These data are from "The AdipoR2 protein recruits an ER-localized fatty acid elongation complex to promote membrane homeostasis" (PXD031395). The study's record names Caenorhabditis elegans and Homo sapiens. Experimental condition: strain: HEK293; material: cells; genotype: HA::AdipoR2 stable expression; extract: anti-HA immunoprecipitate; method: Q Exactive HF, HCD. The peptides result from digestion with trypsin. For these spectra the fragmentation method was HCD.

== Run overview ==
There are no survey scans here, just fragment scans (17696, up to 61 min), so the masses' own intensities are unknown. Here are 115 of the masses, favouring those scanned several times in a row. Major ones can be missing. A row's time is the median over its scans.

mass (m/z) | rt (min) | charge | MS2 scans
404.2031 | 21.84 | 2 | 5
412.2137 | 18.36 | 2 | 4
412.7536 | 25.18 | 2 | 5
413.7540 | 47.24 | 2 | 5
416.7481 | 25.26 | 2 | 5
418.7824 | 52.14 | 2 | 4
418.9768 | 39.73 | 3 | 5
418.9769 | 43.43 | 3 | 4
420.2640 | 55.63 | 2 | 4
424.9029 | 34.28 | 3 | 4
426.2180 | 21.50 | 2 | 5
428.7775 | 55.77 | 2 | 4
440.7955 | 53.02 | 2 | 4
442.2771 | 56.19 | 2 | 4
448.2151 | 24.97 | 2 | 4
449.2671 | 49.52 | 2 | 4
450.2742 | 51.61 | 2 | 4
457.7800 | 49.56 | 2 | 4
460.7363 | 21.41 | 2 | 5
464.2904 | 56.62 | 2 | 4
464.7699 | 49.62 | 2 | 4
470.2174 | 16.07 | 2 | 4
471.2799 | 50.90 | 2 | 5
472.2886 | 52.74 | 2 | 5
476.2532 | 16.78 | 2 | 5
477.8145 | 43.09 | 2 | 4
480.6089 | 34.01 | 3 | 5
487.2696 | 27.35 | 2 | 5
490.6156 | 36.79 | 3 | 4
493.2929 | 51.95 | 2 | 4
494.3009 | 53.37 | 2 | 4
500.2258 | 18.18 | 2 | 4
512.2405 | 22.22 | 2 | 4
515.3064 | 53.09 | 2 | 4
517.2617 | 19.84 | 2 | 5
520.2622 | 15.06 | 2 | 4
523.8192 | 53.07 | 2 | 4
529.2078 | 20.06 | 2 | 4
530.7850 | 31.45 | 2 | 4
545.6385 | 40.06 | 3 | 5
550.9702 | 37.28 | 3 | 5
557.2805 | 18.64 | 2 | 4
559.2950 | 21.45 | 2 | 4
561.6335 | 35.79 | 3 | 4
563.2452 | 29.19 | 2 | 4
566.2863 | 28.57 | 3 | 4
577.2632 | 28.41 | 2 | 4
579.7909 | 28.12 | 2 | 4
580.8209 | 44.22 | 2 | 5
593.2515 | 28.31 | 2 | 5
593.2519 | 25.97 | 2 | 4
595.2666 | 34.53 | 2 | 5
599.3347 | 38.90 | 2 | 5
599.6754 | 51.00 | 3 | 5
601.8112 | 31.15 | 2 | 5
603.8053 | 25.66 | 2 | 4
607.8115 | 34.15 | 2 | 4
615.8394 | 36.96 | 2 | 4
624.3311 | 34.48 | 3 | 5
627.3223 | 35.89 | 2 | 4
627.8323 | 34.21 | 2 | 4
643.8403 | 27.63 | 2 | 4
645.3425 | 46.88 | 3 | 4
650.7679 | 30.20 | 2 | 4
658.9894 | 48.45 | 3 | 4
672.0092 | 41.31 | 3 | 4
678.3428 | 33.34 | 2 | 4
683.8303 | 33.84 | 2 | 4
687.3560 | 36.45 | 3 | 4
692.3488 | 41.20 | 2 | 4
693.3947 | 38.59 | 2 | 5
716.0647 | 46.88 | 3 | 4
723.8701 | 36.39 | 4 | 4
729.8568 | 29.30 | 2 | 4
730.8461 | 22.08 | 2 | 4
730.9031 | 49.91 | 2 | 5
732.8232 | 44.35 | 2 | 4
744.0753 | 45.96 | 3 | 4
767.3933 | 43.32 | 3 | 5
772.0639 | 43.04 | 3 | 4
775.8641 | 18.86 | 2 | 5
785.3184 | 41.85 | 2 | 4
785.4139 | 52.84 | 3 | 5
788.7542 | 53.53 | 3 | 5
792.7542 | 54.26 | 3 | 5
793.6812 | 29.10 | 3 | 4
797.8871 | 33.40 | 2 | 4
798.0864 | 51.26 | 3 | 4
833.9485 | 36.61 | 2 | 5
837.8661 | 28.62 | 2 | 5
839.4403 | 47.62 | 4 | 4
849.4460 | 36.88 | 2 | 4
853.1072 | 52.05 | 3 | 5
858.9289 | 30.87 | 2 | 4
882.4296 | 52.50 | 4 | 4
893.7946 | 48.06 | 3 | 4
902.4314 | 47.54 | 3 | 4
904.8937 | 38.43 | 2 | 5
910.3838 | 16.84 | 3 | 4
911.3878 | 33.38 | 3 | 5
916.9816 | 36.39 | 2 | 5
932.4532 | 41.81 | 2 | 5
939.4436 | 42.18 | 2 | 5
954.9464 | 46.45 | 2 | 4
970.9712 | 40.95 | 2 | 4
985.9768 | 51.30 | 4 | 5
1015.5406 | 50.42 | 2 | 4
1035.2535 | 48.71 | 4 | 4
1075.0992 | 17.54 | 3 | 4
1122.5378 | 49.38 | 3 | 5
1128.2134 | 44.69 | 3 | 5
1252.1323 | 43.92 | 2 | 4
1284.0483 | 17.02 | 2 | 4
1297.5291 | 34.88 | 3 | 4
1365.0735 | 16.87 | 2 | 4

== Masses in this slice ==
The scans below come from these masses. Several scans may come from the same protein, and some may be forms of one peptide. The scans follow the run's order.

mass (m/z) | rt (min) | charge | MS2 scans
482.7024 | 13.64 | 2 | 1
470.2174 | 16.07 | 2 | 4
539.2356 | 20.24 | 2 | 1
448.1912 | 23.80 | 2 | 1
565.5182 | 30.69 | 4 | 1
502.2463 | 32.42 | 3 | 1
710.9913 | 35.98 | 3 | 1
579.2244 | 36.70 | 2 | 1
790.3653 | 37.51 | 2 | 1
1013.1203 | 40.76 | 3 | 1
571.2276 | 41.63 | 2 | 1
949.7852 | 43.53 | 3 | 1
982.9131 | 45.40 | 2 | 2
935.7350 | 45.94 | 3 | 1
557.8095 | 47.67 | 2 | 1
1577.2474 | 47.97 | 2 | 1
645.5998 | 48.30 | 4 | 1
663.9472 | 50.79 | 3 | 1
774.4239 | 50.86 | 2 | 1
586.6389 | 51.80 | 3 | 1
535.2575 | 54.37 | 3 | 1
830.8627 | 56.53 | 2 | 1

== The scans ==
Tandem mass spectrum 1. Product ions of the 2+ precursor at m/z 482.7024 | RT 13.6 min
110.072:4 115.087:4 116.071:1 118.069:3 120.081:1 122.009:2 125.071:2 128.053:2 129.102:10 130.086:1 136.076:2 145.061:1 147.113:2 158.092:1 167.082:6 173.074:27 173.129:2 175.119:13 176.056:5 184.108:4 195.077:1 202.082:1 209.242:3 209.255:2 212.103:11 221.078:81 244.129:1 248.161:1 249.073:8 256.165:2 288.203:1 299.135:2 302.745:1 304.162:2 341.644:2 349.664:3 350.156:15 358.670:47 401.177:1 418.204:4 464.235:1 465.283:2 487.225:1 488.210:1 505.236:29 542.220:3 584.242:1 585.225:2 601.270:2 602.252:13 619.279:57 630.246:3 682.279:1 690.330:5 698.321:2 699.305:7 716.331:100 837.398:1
Fragment matches:
| m/z | ion |
|---|---|
| 175.119 | y1 |
| 304.162 | y2 |
| 418.204 | y3 |
| 505.236 | y4 |
| 619.279 | y5 |
| 716.331 | y6 |
| 358.670 | y6(2+) |
| 249.073 | b2 |
| 158.092 | y1-NH3 |
| 401.177 | y3-NH3 |
| 487.225 | y4-H2O |
| 488.210 | y4-NH3 |
| 601.270 | y5-H2O |
| 602.252 | y5-NH3 |
| 698.321 | y6-H2O |
| 699.305 | y6-NH3 |
| 349.664 | y6-H2O(2+) |
| 350.156 | y6-NH3(2+) |
| 122.009 | a1 |
| 221.078 | a2 |
| 184.108 | int PN-CO |
| 202.082 | int NS |
| 212.103 | int PN |
| 299.135 | int PNS |
| 542.220 | int PNSNE |
Best match: C(mmts)VPNSNER
Est. probability: 99%
Other possibilities: -

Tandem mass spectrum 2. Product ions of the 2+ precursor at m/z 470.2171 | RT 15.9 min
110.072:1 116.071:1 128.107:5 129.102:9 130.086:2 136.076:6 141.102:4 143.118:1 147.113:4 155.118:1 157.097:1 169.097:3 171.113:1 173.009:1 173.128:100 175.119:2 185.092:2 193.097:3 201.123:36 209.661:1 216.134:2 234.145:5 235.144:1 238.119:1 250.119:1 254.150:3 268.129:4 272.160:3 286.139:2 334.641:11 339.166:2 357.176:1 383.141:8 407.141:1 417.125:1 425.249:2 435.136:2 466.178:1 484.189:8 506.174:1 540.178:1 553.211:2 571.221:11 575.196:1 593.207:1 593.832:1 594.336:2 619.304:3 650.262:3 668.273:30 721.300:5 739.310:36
Fragment matches:
| m/z | ion |
|---|---|
| 147.113 | y1 |
| 234.145 | y2 |
| 383.141 | y3 |
| 484.189 | y4 |
| 571.221 | y5 |
| 668.273 | y6 |
| 334.641 | y6(2+) |
| 739.310 | y7 |
| 201.123 | b2 |
| 272.160 | b3 |
| 129.102 | y1-H2O |
| 130.086 | y1-NH3 |
| 216.134 | y2-H2O |
| 466.178 | y4-H2O |
| 553.211 | y5-H2O |
| 650.262 | y6-H2O |
| 721.300 | y7-H2O |
| 254.150 | b3-H2O |
| 173.128 | a2 |
| 141.102 | int AP-CO |
| 143.118 | int VA-CO |
| 157.097 | int PS-CO |
| 169.097 | int AP |
| 171.113 | int VA |
| 185.092 | int PS |
| 268.129 | int PST-H2O |
| 286.139 | int PST |
| 357.176 | int APST |
| 435.136 | int PSTC(mmts) |
Best match: TVAPSTC(mmts)SK
Est. probability: 99%
Other possibilities: -

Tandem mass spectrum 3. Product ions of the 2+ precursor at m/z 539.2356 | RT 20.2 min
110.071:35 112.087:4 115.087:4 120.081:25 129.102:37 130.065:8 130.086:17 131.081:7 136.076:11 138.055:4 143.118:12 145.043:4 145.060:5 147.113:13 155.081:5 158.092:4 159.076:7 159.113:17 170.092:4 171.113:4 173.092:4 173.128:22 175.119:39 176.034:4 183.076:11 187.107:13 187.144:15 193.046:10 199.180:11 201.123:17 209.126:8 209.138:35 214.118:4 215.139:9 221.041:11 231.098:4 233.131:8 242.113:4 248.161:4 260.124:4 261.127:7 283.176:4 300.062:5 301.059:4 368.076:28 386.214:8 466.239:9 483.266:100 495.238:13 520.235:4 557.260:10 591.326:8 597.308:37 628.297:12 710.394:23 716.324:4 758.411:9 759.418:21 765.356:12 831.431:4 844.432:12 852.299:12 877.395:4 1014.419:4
Fragment matches:
| m/z | ion |
|---|---|
| 175.119 | y1 |
| 386.214 | y3 |
| 483.266 | y4 |
| 597.308 | y5 |
| 710.394 | y6 |
| 221.041 | b2 |
| 368.076 | b3 |
| 158.092 | y1-NH3 |
| 466.239 | y4-NH3 |
| 193.046 | a2 |
| 112.087 | Imm-R-NH3 |
Best match: C(mmts)AM(ox)LNPPNR
Est. probability: 99%
Other possibilities: -

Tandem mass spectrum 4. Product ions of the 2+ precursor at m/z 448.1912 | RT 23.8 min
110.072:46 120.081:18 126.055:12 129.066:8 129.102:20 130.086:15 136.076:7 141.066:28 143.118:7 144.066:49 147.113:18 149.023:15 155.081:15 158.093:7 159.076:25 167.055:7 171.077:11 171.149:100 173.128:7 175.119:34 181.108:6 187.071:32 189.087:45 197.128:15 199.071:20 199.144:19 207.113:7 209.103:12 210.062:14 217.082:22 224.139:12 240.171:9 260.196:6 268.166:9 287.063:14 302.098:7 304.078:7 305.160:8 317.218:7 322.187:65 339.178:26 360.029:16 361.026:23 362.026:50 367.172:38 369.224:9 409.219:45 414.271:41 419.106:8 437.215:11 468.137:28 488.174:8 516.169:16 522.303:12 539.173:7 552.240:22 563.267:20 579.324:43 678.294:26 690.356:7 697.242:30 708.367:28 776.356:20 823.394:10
Fragment matches:
| m/z | ion |
|---|---|
| 147.113 | y1 |
| 260.196 | y2 |
| 317.218 | y3 |
| 414.271 | y4 |
| 563.267 | y5 |
| 678.294 | y6 |
| 217.082 | b2 |
| 129.102 | y1-H2O |
| 130.086 | y1-NH3 |
| 199.071 | b2-H2O |
| 189.087 | a2 |
Best match: DTDC(mmts)PGIK picked at isotope +1
Est. probability: 99%
Other possibilities: -

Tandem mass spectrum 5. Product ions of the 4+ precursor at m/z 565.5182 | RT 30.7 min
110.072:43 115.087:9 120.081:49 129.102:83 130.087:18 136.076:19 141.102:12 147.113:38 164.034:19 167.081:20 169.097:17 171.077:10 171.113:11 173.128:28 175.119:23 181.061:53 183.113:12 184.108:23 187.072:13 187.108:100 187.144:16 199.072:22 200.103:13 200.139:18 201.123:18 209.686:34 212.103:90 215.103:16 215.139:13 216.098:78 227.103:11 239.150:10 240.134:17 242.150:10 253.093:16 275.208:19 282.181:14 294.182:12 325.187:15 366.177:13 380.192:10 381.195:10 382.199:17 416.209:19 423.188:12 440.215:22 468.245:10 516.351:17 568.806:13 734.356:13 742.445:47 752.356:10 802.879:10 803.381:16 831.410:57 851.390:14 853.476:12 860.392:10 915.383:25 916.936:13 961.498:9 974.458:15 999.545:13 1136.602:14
Fragment matches:
| m/z | ion |
|---|---|
| 147.113 | y1 |
| 275.208 | y2 |
| 516.351 | y4 |
| 742.445 | y6 |
| 999.545 | y8 |
| 1136.602 | y9 |
| 568.806 | y9(2+) |
| 752.356 | y12(2+) |
| 802.879 | y13(2+) |
| 860.392 | y14(2+) |
| 916.936 | y15(2+) |
| 216.098 | b2 |
| 129.102 | y1-H2O |
| 130.087 | y1-NH3 |
| 853.476 | y7-NH3 |
| 851.390 | y14-H2O(2+) |
| 199.072 | b2-NH3 |
| 325.187 | int PNL |
| 440.215 | int PNLD |
| 468.245 | int QPEL |
| 110.072 | Imm-H |
| 120.081 | Imm-F |
| 803.381 | y13(2+) isotope |
Best match: SQPNLDTC(mmts)AFHEQPELQKK
Est. probability: 99%
Other possibilities: -

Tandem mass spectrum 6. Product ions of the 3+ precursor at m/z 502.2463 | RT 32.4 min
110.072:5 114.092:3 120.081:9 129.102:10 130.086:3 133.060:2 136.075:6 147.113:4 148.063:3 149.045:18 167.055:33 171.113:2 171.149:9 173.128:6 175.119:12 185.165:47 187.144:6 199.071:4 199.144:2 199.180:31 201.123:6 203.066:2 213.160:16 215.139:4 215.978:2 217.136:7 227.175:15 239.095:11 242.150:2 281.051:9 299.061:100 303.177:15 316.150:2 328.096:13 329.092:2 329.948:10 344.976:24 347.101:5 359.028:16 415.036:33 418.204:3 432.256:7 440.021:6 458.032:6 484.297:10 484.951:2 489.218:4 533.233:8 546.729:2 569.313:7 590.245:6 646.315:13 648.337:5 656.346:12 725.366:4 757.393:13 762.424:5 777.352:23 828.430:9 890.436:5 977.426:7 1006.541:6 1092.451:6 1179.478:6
Fragment matches:
| m/z | ion |
|---|---|
| 175.119 | y1 |
| 432.256 | y4 |
| 569.313 | y5 |
| 656.346 | y6 |
| 757.393 | y7 |
| 828.430 | y8 |
| 977.426 | y9 |
| 489.218 | y9(2+) |
| 1092.451 | y10 |
| 546.729 | y10(2+) |
| 1179.478 | y11 |
| 590.245 | y11(2+) |
| 213.160 | b2 |
| 185.165 | a2 |
| 316.150 | int LSD |
| 110.072 | Imm-H |
Best match: LVLSDC(mmts)ATSHGSLR
Est. probability: 99%
Other possibilities: -

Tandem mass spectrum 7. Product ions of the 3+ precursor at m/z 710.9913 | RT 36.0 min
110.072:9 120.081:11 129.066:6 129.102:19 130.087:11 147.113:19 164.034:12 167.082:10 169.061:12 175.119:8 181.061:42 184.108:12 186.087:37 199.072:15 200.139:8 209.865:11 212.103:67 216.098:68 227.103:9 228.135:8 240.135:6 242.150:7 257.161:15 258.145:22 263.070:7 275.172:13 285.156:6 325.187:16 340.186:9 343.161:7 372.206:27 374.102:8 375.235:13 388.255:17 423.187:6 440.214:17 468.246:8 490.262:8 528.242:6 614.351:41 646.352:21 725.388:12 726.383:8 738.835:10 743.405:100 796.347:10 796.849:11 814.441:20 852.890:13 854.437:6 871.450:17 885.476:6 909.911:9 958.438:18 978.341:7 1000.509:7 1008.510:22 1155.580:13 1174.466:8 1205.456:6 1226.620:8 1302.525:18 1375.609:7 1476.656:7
Relative to scan 5, this peptide measures about 128.09 Da lighter. Recurring here: that scan's b2 and y1. Shifted by that mass, divided by the ion's charge: that scan's y4 to 388.255 (y3 here), y6 to 614.351 (y5 here), y8 to 871.450 (y7 here), y9 to 1008.510 (y8 here), y13(2+) to 738.835 (y12(2+) here).
Fragment matches:
| m/z | ion |
|---|---|
| 147.113 | y1 |
| 275.172 | y2 |
| 388.255 | y3 |
| 614.351 | y5 |
| 871.450 | y7 |
| 1008.510 | y8 |
| 1155.580 | y9 |
| 1226.620 | y10 |
| 1375.609 | y11 |
| 1476.656 | y12 |
| 738.835 | y12(2+) |
| 796.347 | y13(2+) |
| 852.890 | y14(2+) |
| 909.911 | y15(2+) |
| 958.438 | y16(2+) |
| 216.098 | b2 |
| 129.102 | y1-H2O |
| 130.087 | y1-NH3 |
| 257.161 | y2-H2O |
| 258.145 | y2-NH3 |
| 725.388 | y6-NH3 |
| 199.072 | b2-NH3 |
| 285.156 | a3 |
| 325.187 | int PNL |
| 340.186 | int PEL |
| 343.161 | int NLD |
| 440.214 | int PNLD |
| 468.246 | int QPEL |
| 110.072 | Imm-H |
| 120.081 | Imm-F |
| 796.849 | y13(2+) isotope |
Best match: SQPNLDTC(mmts)AFHEQPELQK
Est. probability: 99%
Other possibilities: -

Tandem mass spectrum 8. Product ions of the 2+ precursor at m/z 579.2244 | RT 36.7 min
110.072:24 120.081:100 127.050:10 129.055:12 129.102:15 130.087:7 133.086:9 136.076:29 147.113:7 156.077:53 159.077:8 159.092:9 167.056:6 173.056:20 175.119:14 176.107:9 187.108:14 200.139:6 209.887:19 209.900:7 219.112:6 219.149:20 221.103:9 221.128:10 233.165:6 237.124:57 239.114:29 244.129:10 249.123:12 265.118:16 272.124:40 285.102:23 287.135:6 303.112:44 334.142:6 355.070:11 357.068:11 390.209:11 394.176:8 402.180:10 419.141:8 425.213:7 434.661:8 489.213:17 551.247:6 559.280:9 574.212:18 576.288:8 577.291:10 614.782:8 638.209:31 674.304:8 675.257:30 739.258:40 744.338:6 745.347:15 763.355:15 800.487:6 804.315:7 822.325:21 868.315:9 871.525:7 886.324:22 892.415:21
Fragment matches:
| m/z | ion |
|---|---|
| 156.077 | y1 |
| 303.112 | y2 |
| 402.180 | y3 |
| 489.213 | y4 |
| 638.209 | y5 |
| 739.258 | y6 |
| 886.324 | y7 |
| 173.056 | b2 |
| 272.124 | b3 |
| 239.114 | y2-CH4SO |
| 285.102 | y2-H2O |
| 425.213 | y4-CH4SO |
| 574.212 | y5-CH4SO |
| 675.257 | y6-CH4SO |
| 822.325 | y7-CH4SO |
| 868.315 | y7-H2O |
| 434.661 | y7-H2O(2+) |
| 244.129 | a3 |
| 187.108 | int SV |
| 221.128 | int FT-CO |
| 249.123 | int FT |
| 334.142 | int SVM(ox) |
| 110.072 | Imm-H |
| 120.081 | Imm-F |
Best match: GDVFTC(mmts)SVM(ox)H
Est. probability: 99%
Other possibilities: -

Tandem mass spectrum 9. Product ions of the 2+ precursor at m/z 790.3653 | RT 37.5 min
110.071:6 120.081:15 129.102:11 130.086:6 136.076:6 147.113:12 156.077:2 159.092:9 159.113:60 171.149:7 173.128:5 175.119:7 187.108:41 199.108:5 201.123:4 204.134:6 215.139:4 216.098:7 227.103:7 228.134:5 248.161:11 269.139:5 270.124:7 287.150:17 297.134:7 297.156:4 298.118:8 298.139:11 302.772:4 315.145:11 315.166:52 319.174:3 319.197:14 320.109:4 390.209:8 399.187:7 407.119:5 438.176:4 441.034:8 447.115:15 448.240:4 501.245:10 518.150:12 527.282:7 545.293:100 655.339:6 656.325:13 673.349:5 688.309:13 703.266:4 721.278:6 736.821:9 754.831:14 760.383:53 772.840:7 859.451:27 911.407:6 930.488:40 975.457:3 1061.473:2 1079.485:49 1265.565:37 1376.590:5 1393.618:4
Fragment matches:
| m/z | ion |
|---|---|
| 147.113 | y1 |
| 248.161 | y2 |
| 319.197 | y3 |
| 448.240 | y4 |
| 545.293 | y5 |
| 673.349 | y6 |
| 760.383 | y7 |
| 859.451 | y8 |
| 930.488 | y9 |
| 1079.485 | y10 |
| 1265.565 | y11 |
| 1393.618 | y12 |
| 187.108 | b2 |
| 315.166 | b3 |
| 501.245 | b4 |
| 721.278 | b6 |
| 129.102 | y1-H2O |
| 130.086 | y1-NH3 |
| 527.282 | y5-H2O |
| 655.339 | y6-H2O |
| 656.325 | y6-NH3 |
| 1061.473 | y10-H2O |
| 1376.590 | y12-NH3 |
| 688.309 | y12-H2O(2+) |
| 297.156 | b3-H2O |
| 298.139 | b3-NH3 |
| 703.266 | b6-H2O |
| 159.113 | a2 |
| 199.108 | int PE-CO |
| 216.098 | int SQ |
| 227.103 | int PE |
| 228.134 | int VQ |
| 287.150 | int QW-CO |
| 315.145 | int QW |
| 320.109 | int C(mmts)AV |
| 399.187 | int PEAT |
| 407.119 | int WC(mmts)A |
| 159.092 | Imm-W |
Best match: SVQWC(mmts)AVSQPEATK
Est. probability: 99%
Other possibilities: -

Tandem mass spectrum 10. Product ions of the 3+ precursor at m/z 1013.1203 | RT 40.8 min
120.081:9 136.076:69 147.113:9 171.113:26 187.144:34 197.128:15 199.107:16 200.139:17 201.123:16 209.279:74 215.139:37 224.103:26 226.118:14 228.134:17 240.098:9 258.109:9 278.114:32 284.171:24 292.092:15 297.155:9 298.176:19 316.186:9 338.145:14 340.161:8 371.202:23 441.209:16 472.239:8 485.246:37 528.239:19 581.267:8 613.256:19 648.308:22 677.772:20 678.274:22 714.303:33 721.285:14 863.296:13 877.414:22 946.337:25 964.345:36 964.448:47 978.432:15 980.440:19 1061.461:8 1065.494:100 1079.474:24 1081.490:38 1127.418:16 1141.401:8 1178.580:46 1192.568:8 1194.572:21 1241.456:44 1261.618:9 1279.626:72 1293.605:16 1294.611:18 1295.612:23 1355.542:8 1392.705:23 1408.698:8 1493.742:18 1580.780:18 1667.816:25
Fragment matches: none made
Best match: no confident match

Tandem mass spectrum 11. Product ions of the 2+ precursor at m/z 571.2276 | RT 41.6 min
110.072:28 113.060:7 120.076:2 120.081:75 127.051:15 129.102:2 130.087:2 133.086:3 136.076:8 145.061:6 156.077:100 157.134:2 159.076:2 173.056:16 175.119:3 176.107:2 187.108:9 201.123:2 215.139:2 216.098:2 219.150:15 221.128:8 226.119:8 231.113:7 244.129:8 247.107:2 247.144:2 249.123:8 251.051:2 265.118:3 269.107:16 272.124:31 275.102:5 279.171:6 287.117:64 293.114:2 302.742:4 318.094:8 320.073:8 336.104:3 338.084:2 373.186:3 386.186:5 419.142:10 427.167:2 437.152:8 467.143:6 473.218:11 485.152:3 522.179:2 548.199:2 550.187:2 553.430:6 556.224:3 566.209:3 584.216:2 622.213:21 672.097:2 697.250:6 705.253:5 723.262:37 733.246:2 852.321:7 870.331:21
Against scan 8, this peptide measures about 15.99 Da lighter. Shared peaks include scan 8's b2, b3 and y1. Shifted by that mass: that scan's y2 to 287.117, y3 to 386.186, y4 to 473.218, y5 to 622.213, y6 to 723.262.
Fragment matches:
| m/z | ion |
|---|---|
| 156.077 | y1 |
| 287.117 | y2 |
| 386.186 | y3 |
| 473.218 | y4 |
| 622.213 | y5 |
| 723.262 | y6 |
| 870.331 | y7 |
| 173.056 | b2 |
| 272.124 | b3 |
| 269.107 | y2-H2O |
| 705.253 | y6-H2O |
| 852.321 | y7-H2O |
| 145.061 | a2 |
| 244.129 | a3 |
| 187.108 | int SV |
| 219.150 | int VF-CO |
| 221.128 | int FT-CO |
| 231.113 | int FT-H2O |
| 247.144 | int VF |
| 249.123 | int FT |
| 251.051 | int TC(mmts) |
| 318.094 | int C(mmts)SV-H2O |
| 320.073 | int TC(mmts)S-H2O |
| 336.104 | int C(mmts)SV |
| 338.084 | int TC(mmts)S |
| 437.152 | int TC(mmts)SV |
| 467.143 | int C(mmts)SVM |
| 485.152 | int FTC(mmts)S |
| 110.072 | Imm-H |
| 120.081 | Imm-F |
Best match: GDVFTC(mmts)SVMH
Est. probability: 99%
Other possibilities: -

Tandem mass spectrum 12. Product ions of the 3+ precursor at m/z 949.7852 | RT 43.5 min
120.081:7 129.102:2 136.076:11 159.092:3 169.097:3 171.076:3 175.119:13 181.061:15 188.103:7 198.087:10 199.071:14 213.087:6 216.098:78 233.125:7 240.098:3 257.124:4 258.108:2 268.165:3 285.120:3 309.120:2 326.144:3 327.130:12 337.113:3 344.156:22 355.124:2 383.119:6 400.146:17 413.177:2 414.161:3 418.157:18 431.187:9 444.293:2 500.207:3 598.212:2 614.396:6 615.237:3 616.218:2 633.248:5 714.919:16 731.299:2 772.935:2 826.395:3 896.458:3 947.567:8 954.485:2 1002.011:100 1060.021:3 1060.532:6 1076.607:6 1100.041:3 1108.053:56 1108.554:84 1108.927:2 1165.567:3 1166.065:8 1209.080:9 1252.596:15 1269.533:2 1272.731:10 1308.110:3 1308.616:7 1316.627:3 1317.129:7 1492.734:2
Fragment matches:
| m/z | ion |
|---|---|
| 175.119 | y1 |
| 444.293 | y4 |
| 614.396 | y6 |
| 947.567 | y9 |
| 1076.607 | y10 |
| 1272.731 | y12 |
| 714.919 | y13(2+) |
| 896.458 | y16(2+) |
| 1002.011 | y18(2+) |
| 1108.053 | y20(2+) |
| 1165.567 | y21(2+) |
| 1209.080 | y22(2+) |
| 1252.596 | y23(2+) |
| 1316.627 | y24(2+) |
| 216.098 | b2 |
| 344.156 | b3 |
| 431.187 | b4 |
| 633.248 | b6 |
| 1308.110 | y24-NH3(2+) |
| 198.087 | b2-H2O |
| 199.071 | b2-NH3 |
| 326.144 | b3-H2O |
| 327.130 | b3-NH3 |
| 413.177 | b4-H2O |
| 414.161 | b4-NH3 |
| 500.207 | b5-H2O |
| 615.237 | b6-H2O |
| 616.218 | b6-NH3 |
| 188.103 | a2 |
| 213.087 | int DP |
| 257.124 | int QQ |
| 418.157 | int QSSD |
| 731.299 | int PNC(mmts)VDR |
| 136.076 | Imm-Y |
| 1108.554 | y20(2+) isotope |
| 1308.616 | y24-NH3(2+) isotope |
| 1317.129 | y24(2+) isotope |
Best match: SQQSSDPDPNC(mmts)VDRPVEGYLAVAVVR
Est. probability: 99%
Other possibilities: -

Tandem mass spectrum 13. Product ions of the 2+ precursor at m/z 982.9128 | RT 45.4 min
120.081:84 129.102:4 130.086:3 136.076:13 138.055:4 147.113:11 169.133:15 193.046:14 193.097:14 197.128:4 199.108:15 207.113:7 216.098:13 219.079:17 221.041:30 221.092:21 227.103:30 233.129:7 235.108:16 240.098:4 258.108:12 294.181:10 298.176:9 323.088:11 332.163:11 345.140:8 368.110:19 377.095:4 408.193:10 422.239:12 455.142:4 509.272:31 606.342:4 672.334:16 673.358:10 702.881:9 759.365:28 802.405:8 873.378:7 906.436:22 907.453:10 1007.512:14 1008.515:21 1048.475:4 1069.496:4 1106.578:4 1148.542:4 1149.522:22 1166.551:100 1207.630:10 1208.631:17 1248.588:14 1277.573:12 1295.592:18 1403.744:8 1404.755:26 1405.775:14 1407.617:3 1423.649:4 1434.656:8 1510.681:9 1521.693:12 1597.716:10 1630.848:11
Fragment matches:
| m/z | ion |
|---|---|
| 147.113 | y1 |
| 294.181 | y2 |
| 422.239 | y4 |
| 509.272 | y5 |
| 672.334 | y6 |
| 759.365 | y7 |
| 906.436 | y8 |
| 1069.496 | y9 |
| 1166.551 | y10 |
| 1295.592 | y11 |
| 1423.649 | y12 |
| 1510.681 | y13 |
| 1597.716 | y14 |
| 221.041 | b2 |
| 368.110 | b3 |
| 455.142 | b4 |
| 129.102 | y1-H2O |
| 130.086 | y1-NH3 |
| 1148.542 | y10-H2O |
| 1149.522 | y10-NH3 |
| 1277.573 | y11-H2O |
| 193.046 | a2 |
| 199.108 | int EP-CO |
| 207.113 | int FS-CO |
| 216.098 | int SQ |
| 227.103 | int EP |
| 235.108 | int FS |
| 240.098 | int QE-H2O |
| 258.108 | int QE |
| 345.140 | int SQE |
| 408.193 | int PYF |
| 120.081 | Imm-F |
| 136.076 | Imm-Y |
Best match: C(mmts)AFSSQEPYFSYSGAFK
Est. probability: 99%
Other possibilities: -

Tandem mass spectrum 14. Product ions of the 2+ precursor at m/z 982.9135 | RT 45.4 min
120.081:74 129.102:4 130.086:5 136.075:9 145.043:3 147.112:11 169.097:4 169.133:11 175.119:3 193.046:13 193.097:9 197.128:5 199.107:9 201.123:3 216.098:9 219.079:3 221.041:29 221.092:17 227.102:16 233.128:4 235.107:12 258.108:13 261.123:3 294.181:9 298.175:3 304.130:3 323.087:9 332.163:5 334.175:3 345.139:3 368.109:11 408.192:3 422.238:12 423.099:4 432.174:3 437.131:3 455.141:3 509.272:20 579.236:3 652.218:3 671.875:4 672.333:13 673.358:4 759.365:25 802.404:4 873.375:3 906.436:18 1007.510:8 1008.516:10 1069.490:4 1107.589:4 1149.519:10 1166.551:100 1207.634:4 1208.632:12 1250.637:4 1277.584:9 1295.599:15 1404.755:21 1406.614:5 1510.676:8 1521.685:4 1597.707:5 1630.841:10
Same precursor as scan 13 and at about the same time. The peaks in common include scan 13's y6, y7, y8, y9, y10, y11, y13 and y14.
Fragment matches:
| m/z | ion |
|---|---|
| 147.112 | y1 |
| 294.181 | y2 |
| 422.238 | y4 |
| 509.272 | y5 |
| 672.333 | y6 |
| 759.365 | y7 |
| 906.436 | y8 |
| 1069.490 | y9 |
| 1166.551 | y10 |
| 1295.599 | y11 |
| 1510.676 | y13 |
| 1597.707 | y14 |
| 221.041 | b2 |
| 368.109 | b3 |
| 455.141 | b4 |
| 129.102 | y1-H2O |
| 130.086 | y1-NH3 |
| 1149.519 | y10-NH3 |
| 1277.584 | y11-H2O |
| 1406.614 | y12-NH3 |
| 437.131 | b4-H2O |
| 652.218 | b6-H2O |
| 193.046 | a2 |
| 199.107 | int EP-CO |
| 216.098 | int SQ |
| 227.102 | int EP |
| 233.128 | int PY-CO |
| 235.107 | int FS |
| 258.108 | int QE |
| 261.123 | int PY |
| 345.139 | int SQE |
| 408.192 | int PYF |
| 432.174 | int SSQE |
| 120.081 | Imm-F |
| 136.075 | Imm-Y |
Best match: C(mmts)AFSSQEPYFSYSGAFK
Est. probability: 99%
Other possibilities: -

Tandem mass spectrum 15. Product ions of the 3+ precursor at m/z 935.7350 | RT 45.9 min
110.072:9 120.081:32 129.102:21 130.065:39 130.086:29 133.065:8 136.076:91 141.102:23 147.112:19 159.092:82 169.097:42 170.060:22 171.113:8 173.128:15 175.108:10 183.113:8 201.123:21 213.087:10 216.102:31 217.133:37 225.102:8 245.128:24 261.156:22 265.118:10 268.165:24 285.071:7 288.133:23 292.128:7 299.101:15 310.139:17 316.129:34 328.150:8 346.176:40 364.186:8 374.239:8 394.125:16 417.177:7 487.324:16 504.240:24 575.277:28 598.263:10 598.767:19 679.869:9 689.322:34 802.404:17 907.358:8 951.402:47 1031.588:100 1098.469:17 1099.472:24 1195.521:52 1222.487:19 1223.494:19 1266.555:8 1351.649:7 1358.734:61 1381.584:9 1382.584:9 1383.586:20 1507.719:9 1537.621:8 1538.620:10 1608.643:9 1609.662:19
Fragment matches:
| m/z | ion |
|---|---|
| 147.112 | y1 |
| 261.156 | y2 |
| 504.240 | y4 |
| 575.277 | y5 |
| 689.322 | y6 |
| 802.404 | y7 |
| 951.402 | y8 |
| 1098.469 | y9 |
| 1195.521 | y10 |
| 598.263 | y10(2+) |
| 1266.555 | y11 |
| 1381.584 | y12 |
| 316.129 | b2 |
| 417.177 | b3 |
| 1222.487 | b9 |
| 1537.621 | b12 |
| 129.102 | y1-H2O |
| 130.086 | y1-NH3 |
| 288.133 | a2 |
| 141.102 | int AP-CO |
| 169.097 | int AP |
| 173.128 | int TV-CO |
| 183.113 | int TV-H2O |
| 201.123 | int TV |
| 217.133 | int PF-CO |
| 245.128 | int PF |
| 265.118 | int TY |
| 394.125 | int PFC(mmts) |
| 110.072 | Imm-H |
| 120.081 | Imm-F |
| 136.076 | Imm-Y |
| 159.092 | Imm-W |
| 598.767 | y10(2+) isotope |
| 1099.472 | y9 isotope |
| 1223.494 | b9 isotope |
| 1382.584 | y12 isotope |
| 1383.586 | y12 2nd isotope |
| 1538.620 | b12 isotope |
Best match: WETYFDHENTVDAPFC(mmts)LNANENK picked at isotope +2
Est. probability: 99%
Other possibilities: -

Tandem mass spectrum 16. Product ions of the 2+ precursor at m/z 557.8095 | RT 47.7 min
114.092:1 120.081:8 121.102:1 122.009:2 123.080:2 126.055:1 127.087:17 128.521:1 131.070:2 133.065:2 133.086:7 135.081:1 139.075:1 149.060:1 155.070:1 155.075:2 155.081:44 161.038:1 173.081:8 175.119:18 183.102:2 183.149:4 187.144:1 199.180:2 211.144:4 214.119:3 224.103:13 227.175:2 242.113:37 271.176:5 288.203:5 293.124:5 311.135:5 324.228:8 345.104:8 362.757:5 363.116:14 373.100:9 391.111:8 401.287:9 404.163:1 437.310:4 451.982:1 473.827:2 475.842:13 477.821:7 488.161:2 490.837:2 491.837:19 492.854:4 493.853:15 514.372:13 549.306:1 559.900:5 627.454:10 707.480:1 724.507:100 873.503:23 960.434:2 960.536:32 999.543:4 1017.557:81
Fragment matches:
| m/z | ion |
|---|---|
| 175.119 | y1 |
| 288.203 | y2 |
| 401.287 | y3 |
| 514.372 | y4 |
| 627.454 | y5 |
| 724.507 | y6 |
| 362.757 | y6(2+) |
| 873.503 | y7 |
| 960.536 | y8 |
| 1017.557 | y9 |
| 155.081 | b2 |
| 242.113 | b3 |
| 391.111 | b4 |
| 488.161 | b5 |
| 271.176 | y2-NH3 |
| 707.480 | y6-NH3 |
| 999.543 | y9-H2O |
| 224.103 | b3-H2O |
| 373.100 | b4-H2O |
| 127.087 | a2 |
| 214.119 | a3 |
| 363.116 | a4 |
| 183.149 | int PI-CO |
| 199.180 | int II-CO |
| 211.144 | int PI |
| 227.175 | int II |
| 324.228 | int PII |
| 437.310 | int PIIL |
Best match: PGSC(mmts)PIILIR
Est. probability: 99%
Other possibilities: -

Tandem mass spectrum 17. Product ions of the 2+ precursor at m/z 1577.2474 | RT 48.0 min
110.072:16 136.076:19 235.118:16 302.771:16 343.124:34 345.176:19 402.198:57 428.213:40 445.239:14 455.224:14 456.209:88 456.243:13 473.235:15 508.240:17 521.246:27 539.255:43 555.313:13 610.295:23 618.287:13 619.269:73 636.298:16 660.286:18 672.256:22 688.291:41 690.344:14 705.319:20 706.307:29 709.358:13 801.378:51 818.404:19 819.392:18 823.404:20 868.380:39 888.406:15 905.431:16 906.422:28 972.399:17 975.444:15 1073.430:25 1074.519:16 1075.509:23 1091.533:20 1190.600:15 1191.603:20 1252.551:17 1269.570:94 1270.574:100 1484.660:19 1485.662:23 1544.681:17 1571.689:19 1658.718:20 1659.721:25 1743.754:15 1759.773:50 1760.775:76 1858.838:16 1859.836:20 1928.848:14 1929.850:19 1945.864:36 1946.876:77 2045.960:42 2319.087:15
Fragment matches:
| m/z | ion |
|---|---|
| 402.198 | y4 |
| 539.255 | y5 |
| 610.295 | y6 |
| 709.358 | y7 |
| 823.404 | y8 |
| 972.399 | y9 |
| 1269.570 | y12 |
| 1484.660 | y14 |
| 1571.689 | y15 |
| 1658.718 | y16 |
| 1759.773 | y17 |
| 1858.838 | y18 |
| 1945.864 | y19 |
| 473.235 | b5 |
| 636.298 | b6 |
| 521.246 | y5-H2O |
| 1252.551 | y12-NH3 |
| 1928.848 | y19-NH3 |
| 343.124 | b4-NH3 |
| 455.224 | b5-H2O |
| 456.209 | b5-NH3 |
| 618.287 | b6-H2O |
| 619.269 | b6-NH3 |
| 705.319 | b7-H2O |
| 706.307 | b7-NH3 |
| 818.404 | b8-H2O |
| 819.392 | b8-NH3 |
| 905.431 | b9-H2O |
| 906.422 | b9-NH3 |
| 1091.533 | b11-H2O |
| 1190.600 | b12-H2O |
| 445.239 | a5 |
| 235.118 | int HP |
| 345.176 | int SSGL |
| 660.286 | int PVTC(mmts)NV |
| 110.072 | Imm-H |
| 136.076 | Imm-Y |
| 1191.603 | b12-H2O isotope |
| 1270.574 | y12 isotope |
| 1485.662 | y14 isotope |
| 1659.721 | y16 isotope |
| 1760.775 | y17 isotope |
| 1859.836 | y18 isotope |
| 1929.850 | y19-NH3 isotope |
| 1946.876 | y19 isotope |
Best match: QSSGLYSLSSVVSVTSSSQPVTC(mmts)NVAHPATN
Est. probability: 99%
Other possibilities: -

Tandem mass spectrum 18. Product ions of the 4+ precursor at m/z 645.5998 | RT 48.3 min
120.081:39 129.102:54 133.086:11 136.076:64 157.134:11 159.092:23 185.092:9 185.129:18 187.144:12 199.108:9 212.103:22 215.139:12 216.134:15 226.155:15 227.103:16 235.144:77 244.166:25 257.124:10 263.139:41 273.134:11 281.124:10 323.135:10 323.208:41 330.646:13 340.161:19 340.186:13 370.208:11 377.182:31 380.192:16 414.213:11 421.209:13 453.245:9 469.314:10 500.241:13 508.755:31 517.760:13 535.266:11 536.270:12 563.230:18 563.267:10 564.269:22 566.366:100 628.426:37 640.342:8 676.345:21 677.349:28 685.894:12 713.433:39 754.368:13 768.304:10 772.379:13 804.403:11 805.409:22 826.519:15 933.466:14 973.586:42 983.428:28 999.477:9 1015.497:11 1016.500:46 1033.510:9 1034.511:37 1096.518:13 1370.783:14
Fragment matches:
| m/z | ion |
|---|---|
| 244.166 | y2 |
| 469.314 | y4 |
| 566.366 | y5 |
| 713.433 | y6 |
| 826.519 | y7 |
| 973.586 | y8 |
| 1370.783 | y13 |
| 685.894 | y13(2+) |
| 216.134 | b2 |
| 563.230 | b5 |
| 330.646 | b6(2+) |
| 983.428 | b9 |
| 1096.518 | b10 |
| 754.368 | b15(2+) |
| 129.102 | y1-H2O |
| 226.155 | y2-H2O |
| 199.108 | b2-NH3 |
| 212.103 | int GGP |
| 323.208 | int PPK |
| 340.186 | int PEL |
| 421.209 | int PPPE |
| 120.081 | Imm-F |
Best match: SKPTC(mmts)PPPELLGGPSVFIFPPKPK
Est. probability: 99%
Other possibilities: -

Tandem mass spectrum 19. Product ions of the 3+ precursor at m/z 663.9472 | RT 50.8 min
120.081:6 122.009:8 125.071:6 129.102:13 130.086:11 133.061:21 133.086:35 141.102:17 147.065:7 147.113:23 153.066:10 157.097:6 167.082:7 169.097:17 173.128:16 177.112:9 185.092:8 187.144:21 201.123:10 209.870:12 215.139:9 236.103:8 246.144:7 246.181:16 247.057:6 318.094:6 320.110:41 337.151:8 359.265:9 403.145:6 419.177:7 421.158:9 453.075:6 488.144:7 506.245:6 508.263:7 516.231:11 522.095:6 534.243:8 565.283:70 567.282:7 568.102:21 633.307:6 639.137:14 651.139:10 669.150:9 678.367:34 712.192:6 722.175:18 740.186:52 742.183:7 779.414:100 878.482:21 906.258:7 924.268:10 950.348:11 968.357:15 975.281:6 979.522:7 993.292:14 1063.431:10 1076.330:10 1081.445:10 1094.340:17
Fragment matches:
| m/z | ion |
|---|---|
| 147.113 | y1 |
| 246.181 | y2 |
| 359.265 | y3 |
| 508.263 | y4 |
| 565.283 | y5 |
| 678.367 | y6 |
| 779.414 | y7 |
| 878.482 | y8 |
| 979.522 | y9 |
| 169.097 | b2 |
| 318.094 | b3 |
| 639.137 | b6 |
| 740.186 | b7 |
| 924.268 | b9 |
| 129.102 | y1-H2O |
| 130.086 | y1-NH3 |
| 722.175 | b7-H2O |
| 906.258 | b9-H2O |
| 993.292 | b10-H2O |
| 1094.340 | b11-H2O |
| 141.102 | a2 |
| 712.192 | a7 |
| 157.097 | int PS-CO |
| 167.082 | int PS-H2O |
| 173.128 | int TV-CO |
| 185.092 | int PS |
| 187.144 | int TL-CO |
| 201.123 | int TV |
| 215.139 | int TL |
| 247.057 | int PC(mmts) |
| 320.110 | int LGC(mmts) |
| 419.177 | int GC(mmts)LV |
| 421.158 | int TLGC(mmts) |
| 453.075 | int PC(mmts)C(mmts)G |
| 568.102 | int PC(mmts)C(mmts)GD |
| 669.150 | int PC(mmts)C(mmts)GDT |
Best match: APC(mmts)C(mmts)GDTPSSTVTLGC(mmts)LVK
Est. probability: 99%
Other possibilities: -

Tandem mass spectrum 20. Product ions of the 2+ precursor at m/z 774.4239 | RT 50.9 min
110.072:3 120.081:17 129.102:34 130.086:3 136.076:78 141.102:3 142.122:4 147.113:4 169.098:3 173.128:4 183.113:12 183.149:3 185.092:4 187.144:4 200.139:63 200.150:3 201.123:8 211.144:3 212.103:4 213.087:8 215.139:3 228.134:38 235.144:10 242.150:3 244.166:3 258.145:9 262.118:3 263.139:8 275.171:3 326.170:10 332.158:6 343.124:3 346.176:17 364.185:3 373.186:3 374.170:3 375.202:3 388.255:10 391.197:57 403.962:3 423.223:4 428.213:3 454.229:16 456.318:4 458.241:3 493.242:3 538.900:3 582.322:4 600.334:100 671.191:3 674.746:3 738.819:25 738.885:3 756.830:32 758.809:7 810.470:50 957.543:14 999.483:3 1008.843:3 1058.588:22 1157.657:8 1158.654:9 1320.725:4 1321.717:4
Fragment matches:
| m/z | ion |
|---|---|
| 147.113 | y1 |
| 275.171 | y2 |
| 388.255 | y3 |
| 600.334 | y5 |
| 810.470 | y7 |
| 957.543 | y8 |
| 1058.588 | y9 |
| 1157.657 | y10 |
| 1320.725 | y11 |
| 228.134 | b2 |
| 391.197 | b3 |
| 129.102 | y1-H2O |
| 130.086 | y1-NH3 |
| 258.145 | y2-NH3 |
| 582.322 | y5-H2O |
| 373.186 | b3-H2O |
| 374.170 | b3-NH3 |
| 200.139 | a2 |
| 173.128 | int VT-CO |
| 183.113 | int VT-H2O |
| 183.149 | int PI-CO |
| 185.092 | int PD-CO |
| 201.123 | int VT |
| 211.144 | int PI |
| 213.087 | int PD |
| 235.144 | int YV-CO |
| 242.150 | int LQ |
| 263.139 | int YV |
| 326.170 | int IPD |
| 346.176 | int TFP |
| 364.185 | int YVT |
| 423.223 | int PIPD |
| 454.229 | int PDLQ |
| 120.081 | Imm-F |
| 136.076 | Imm-Y |
| 1158.654 | y10 isotope |
| 1321.717 | y11 isotope |
Best match: NLYVTFPIPDLQK
Est. probability: 99%
Other possibilities: -

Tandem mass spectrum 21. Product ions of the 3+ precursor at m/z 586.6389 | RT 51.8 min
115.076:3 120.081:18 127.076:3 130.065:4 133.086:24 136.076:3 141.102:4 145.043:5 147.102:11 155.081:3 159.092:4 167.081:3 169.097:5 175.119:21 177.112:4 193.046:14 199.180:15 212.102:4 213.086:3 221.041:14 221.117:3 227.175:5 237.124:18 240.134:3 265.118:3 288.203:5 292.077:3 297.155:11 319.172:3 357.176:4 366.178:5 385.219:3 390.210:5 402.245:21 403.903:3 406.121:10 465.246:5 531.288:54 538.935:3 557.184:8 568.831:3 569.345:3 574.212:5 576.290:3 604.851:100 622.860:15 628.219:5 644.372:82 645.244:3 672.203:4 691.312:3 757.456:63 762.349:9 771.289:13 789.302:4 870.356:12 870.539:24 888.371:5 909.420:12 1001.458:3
Fragment matches:
| m/z | ion |
|---|---|
| 175.119 | y1 |
| 288.203 | y2 |
| 402.245 | y3 |
| 531.288 | y4 |
| 644.372 | y5 |
| 757.456 | y6 |
| 870.539 | y7 |
| 221.041 | b2 |
| 292.077 | b3 |
| 406.121 | b4 |
| 574.212 | b6 |
| 645.244 | b7 |
| 789.302 | b9 |
| 888.371 | b10 |
| 1001.458 | b11 |
| 385.219 | y3-NH3 |
| 557.184 | b6-NH3 |
| 628.219 | b7-NH3 |
| 771.289 | b9-H2O |
| 870.356 | b10-H2O |
| 193.046 | a2 |
| 141.102 | int PA-CO |
| 169.097 | int PA |
| 199.180 | int IL-CO |
| 212.102 | int NP |
| 227.175 | int IL |
| 240.134 | int PAA |
| 297.155 | int PAAG |
| 357.176 | int LEN |
Best match: AC(mmts)ANPAAGSVILLENLR
Est. probability: 99%
Other possibilities: -

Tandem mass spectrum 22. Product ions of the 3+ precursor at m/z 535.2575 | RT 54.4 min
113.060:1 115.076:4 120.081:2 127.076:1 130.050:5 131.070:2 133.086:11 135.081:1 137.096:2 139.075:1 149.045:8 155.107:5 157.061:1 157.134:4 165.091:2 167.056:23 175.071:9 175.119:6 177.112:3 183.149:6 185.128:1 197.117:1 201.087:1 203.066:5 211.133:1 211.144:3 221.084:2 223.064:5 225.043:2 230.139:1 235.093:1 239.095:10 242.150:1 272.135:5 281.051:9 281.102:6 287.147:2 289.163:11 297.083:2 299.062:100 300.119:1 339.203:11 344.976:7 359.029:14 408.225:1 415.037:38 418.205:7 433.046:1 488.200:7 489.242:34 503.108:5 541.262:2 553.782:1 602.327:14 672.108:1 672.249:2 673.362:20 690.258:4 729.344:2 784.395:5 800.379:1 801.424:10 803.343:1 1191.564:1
Fragment matches:
| m/z | ion |
|---|---|
| 175.119 | y1 |
| 289.163 | y2 |
| 418.205 | y3 |
| 489.242 | y4 |
| 602.327 | y5 |
| 673.362 | y6 |
| 801.424 | y7 |
| 1191.564 | y10 |
| 203.066 | b2 |
| 300.119 | b3 |
| 541.262 | b5 |
| 690.258 | b6 |
| 803.343 | b7 |
| 272.135 | y2-NH3 |
| 784.395 | y7-NH3 |
| 672.249 | b6-H2O |
| 175.071 | a2 |
| 339.203 | int PIQ |
| 488.200 | int PIQC(mmts) |
| 729.344 | int PIQC(mmts)IQ |
Best match: DSPIQC(mmts)IQAIAENR
Est. probability: 99%
Other possibilities: -

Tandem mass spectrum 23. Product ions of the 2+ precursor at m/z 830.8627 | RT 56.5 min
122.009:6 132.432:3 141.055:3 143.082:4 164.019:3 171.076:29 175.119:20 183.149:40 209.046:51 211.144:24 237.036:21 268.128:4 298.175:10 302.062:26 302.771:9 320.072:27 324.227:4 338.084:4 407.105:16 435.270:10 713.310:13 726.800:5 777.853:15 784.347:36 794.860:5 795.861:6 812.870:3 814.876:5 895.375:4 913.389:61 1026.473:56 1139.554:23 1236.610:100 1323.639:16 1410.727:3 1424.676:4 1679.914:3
Fragment matches:
| m/z | ion |
|---|---|
| 175.119 | y1 |
| 435.270 | y3 |
| 713.310 | y5 |
| 784.347 | y6 |
| 913.389 | y7 |
| 1026.473 | y8 |
| 1139.554 | y9 |
| 1236.610 | y10 |
| 1323.639 | y11 |
| 1424.676 | y12 |
| 237.036 | b2 |
| 338.084 | b3 |
| 895.375 | y7-H2O |
| 320.072 | b3-H2O |
| 407.105 | b4-H2O |
| 122.009 | a1 |
| 183.149 | int PL-CO |
| 211.144 | int PL |
| 298.175 | int SPL |
| 324.227 | int PLL |
Best match: C(mmts)STSPLLEAC(mmts)EFLR
Est. probability: 99%
Other possibilities: -

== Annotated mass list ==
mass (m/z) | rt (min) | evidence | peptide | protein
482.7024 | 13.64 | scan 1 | C(mmts)VPNSNER | LTF
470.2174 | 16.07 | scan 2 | TVAPSTC(mmts)SK | -
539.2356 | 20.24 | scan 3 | C(mmts)AM(ox)LNPPNR | PI3
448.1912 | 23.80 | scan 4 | DTDC(mmts)PGIK picked at isotope +1 | PI3
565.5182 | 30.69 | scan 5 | SQPNLDTC(mmts)AFHEQPELQKK | CST4 (or a close relative)
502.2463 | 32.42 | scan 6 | LVLSDC(mmts)ATSHGSLR | BPIFB1
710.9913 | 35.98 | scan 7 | SQPNLDTC(mmts)AFHEQPELQK | CST4 (or a close relative)
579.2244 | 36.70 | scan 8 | GDVFTC(mmts)SVM(ox)H | -
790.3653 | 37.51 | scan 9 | SVQWC(mmts)AVSQPEATK | LTF
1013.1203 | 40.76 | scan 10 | no label | -
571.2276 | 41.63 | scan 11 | GDVFTC(mmts)SVMH | -
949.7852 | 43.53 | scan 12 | SQQSSDPDPNC(mmts)VDRPVEGYLAVAVVR | LTF
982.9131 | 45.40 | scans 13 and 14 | C(mmts)AFSSQEPYFSYSGAFK | LTF
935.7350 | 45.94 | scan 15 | WETYFDHENTVDAPFC(mmts)LNANENK picked at isotope +2 | SERPINB12
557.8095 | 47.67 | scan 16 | PGSC(mmts)PIILIR | PI3
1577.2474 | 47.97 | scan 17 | QSSGLYSLSSVVSVTSSSQPVTC(mmts)NVAHPATN | -
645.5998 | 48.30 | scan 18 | SKPTC(mmts)PPPELLGGPSVFIFPPKPK | -
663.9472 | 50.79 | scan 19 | APC(mmts)C(mmts)GDTPSSTVTLGC(mmts)LVK | -
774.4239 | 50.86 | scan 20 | NLYVTFPIPDLQK | IDE
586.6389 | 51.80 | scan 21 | AC(mmts)ANPAAGSVILLENLR | PGK1
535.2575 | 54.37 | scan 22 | DSPIQC(mmts)IQAIAENR | LTF
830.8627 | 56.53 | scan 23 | C(mmts)STSPLLEAC(mmts)EFLR | LTF

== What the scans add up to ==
- Scans 1, 9, 12, 13, 14, 22 and 23: 6 peptides of Lactotransferrin (LTF, P02788). These scans cover residues 24-37, 59-72, 200-216, 436-461, 536-543 and 696-709 of its 710 residues.
- Scans 3, 4 and 16: 3 peptides of Elafin (PI3, P19957). These scans cover residues 73-91 and 95-102 of its 117 residues.
- Scans 5 and 7: 2 peptides of Cystatin-S (CST4, P01036). These scans cover residues 97-115 of its 141 residues. Each could also come from a close relative.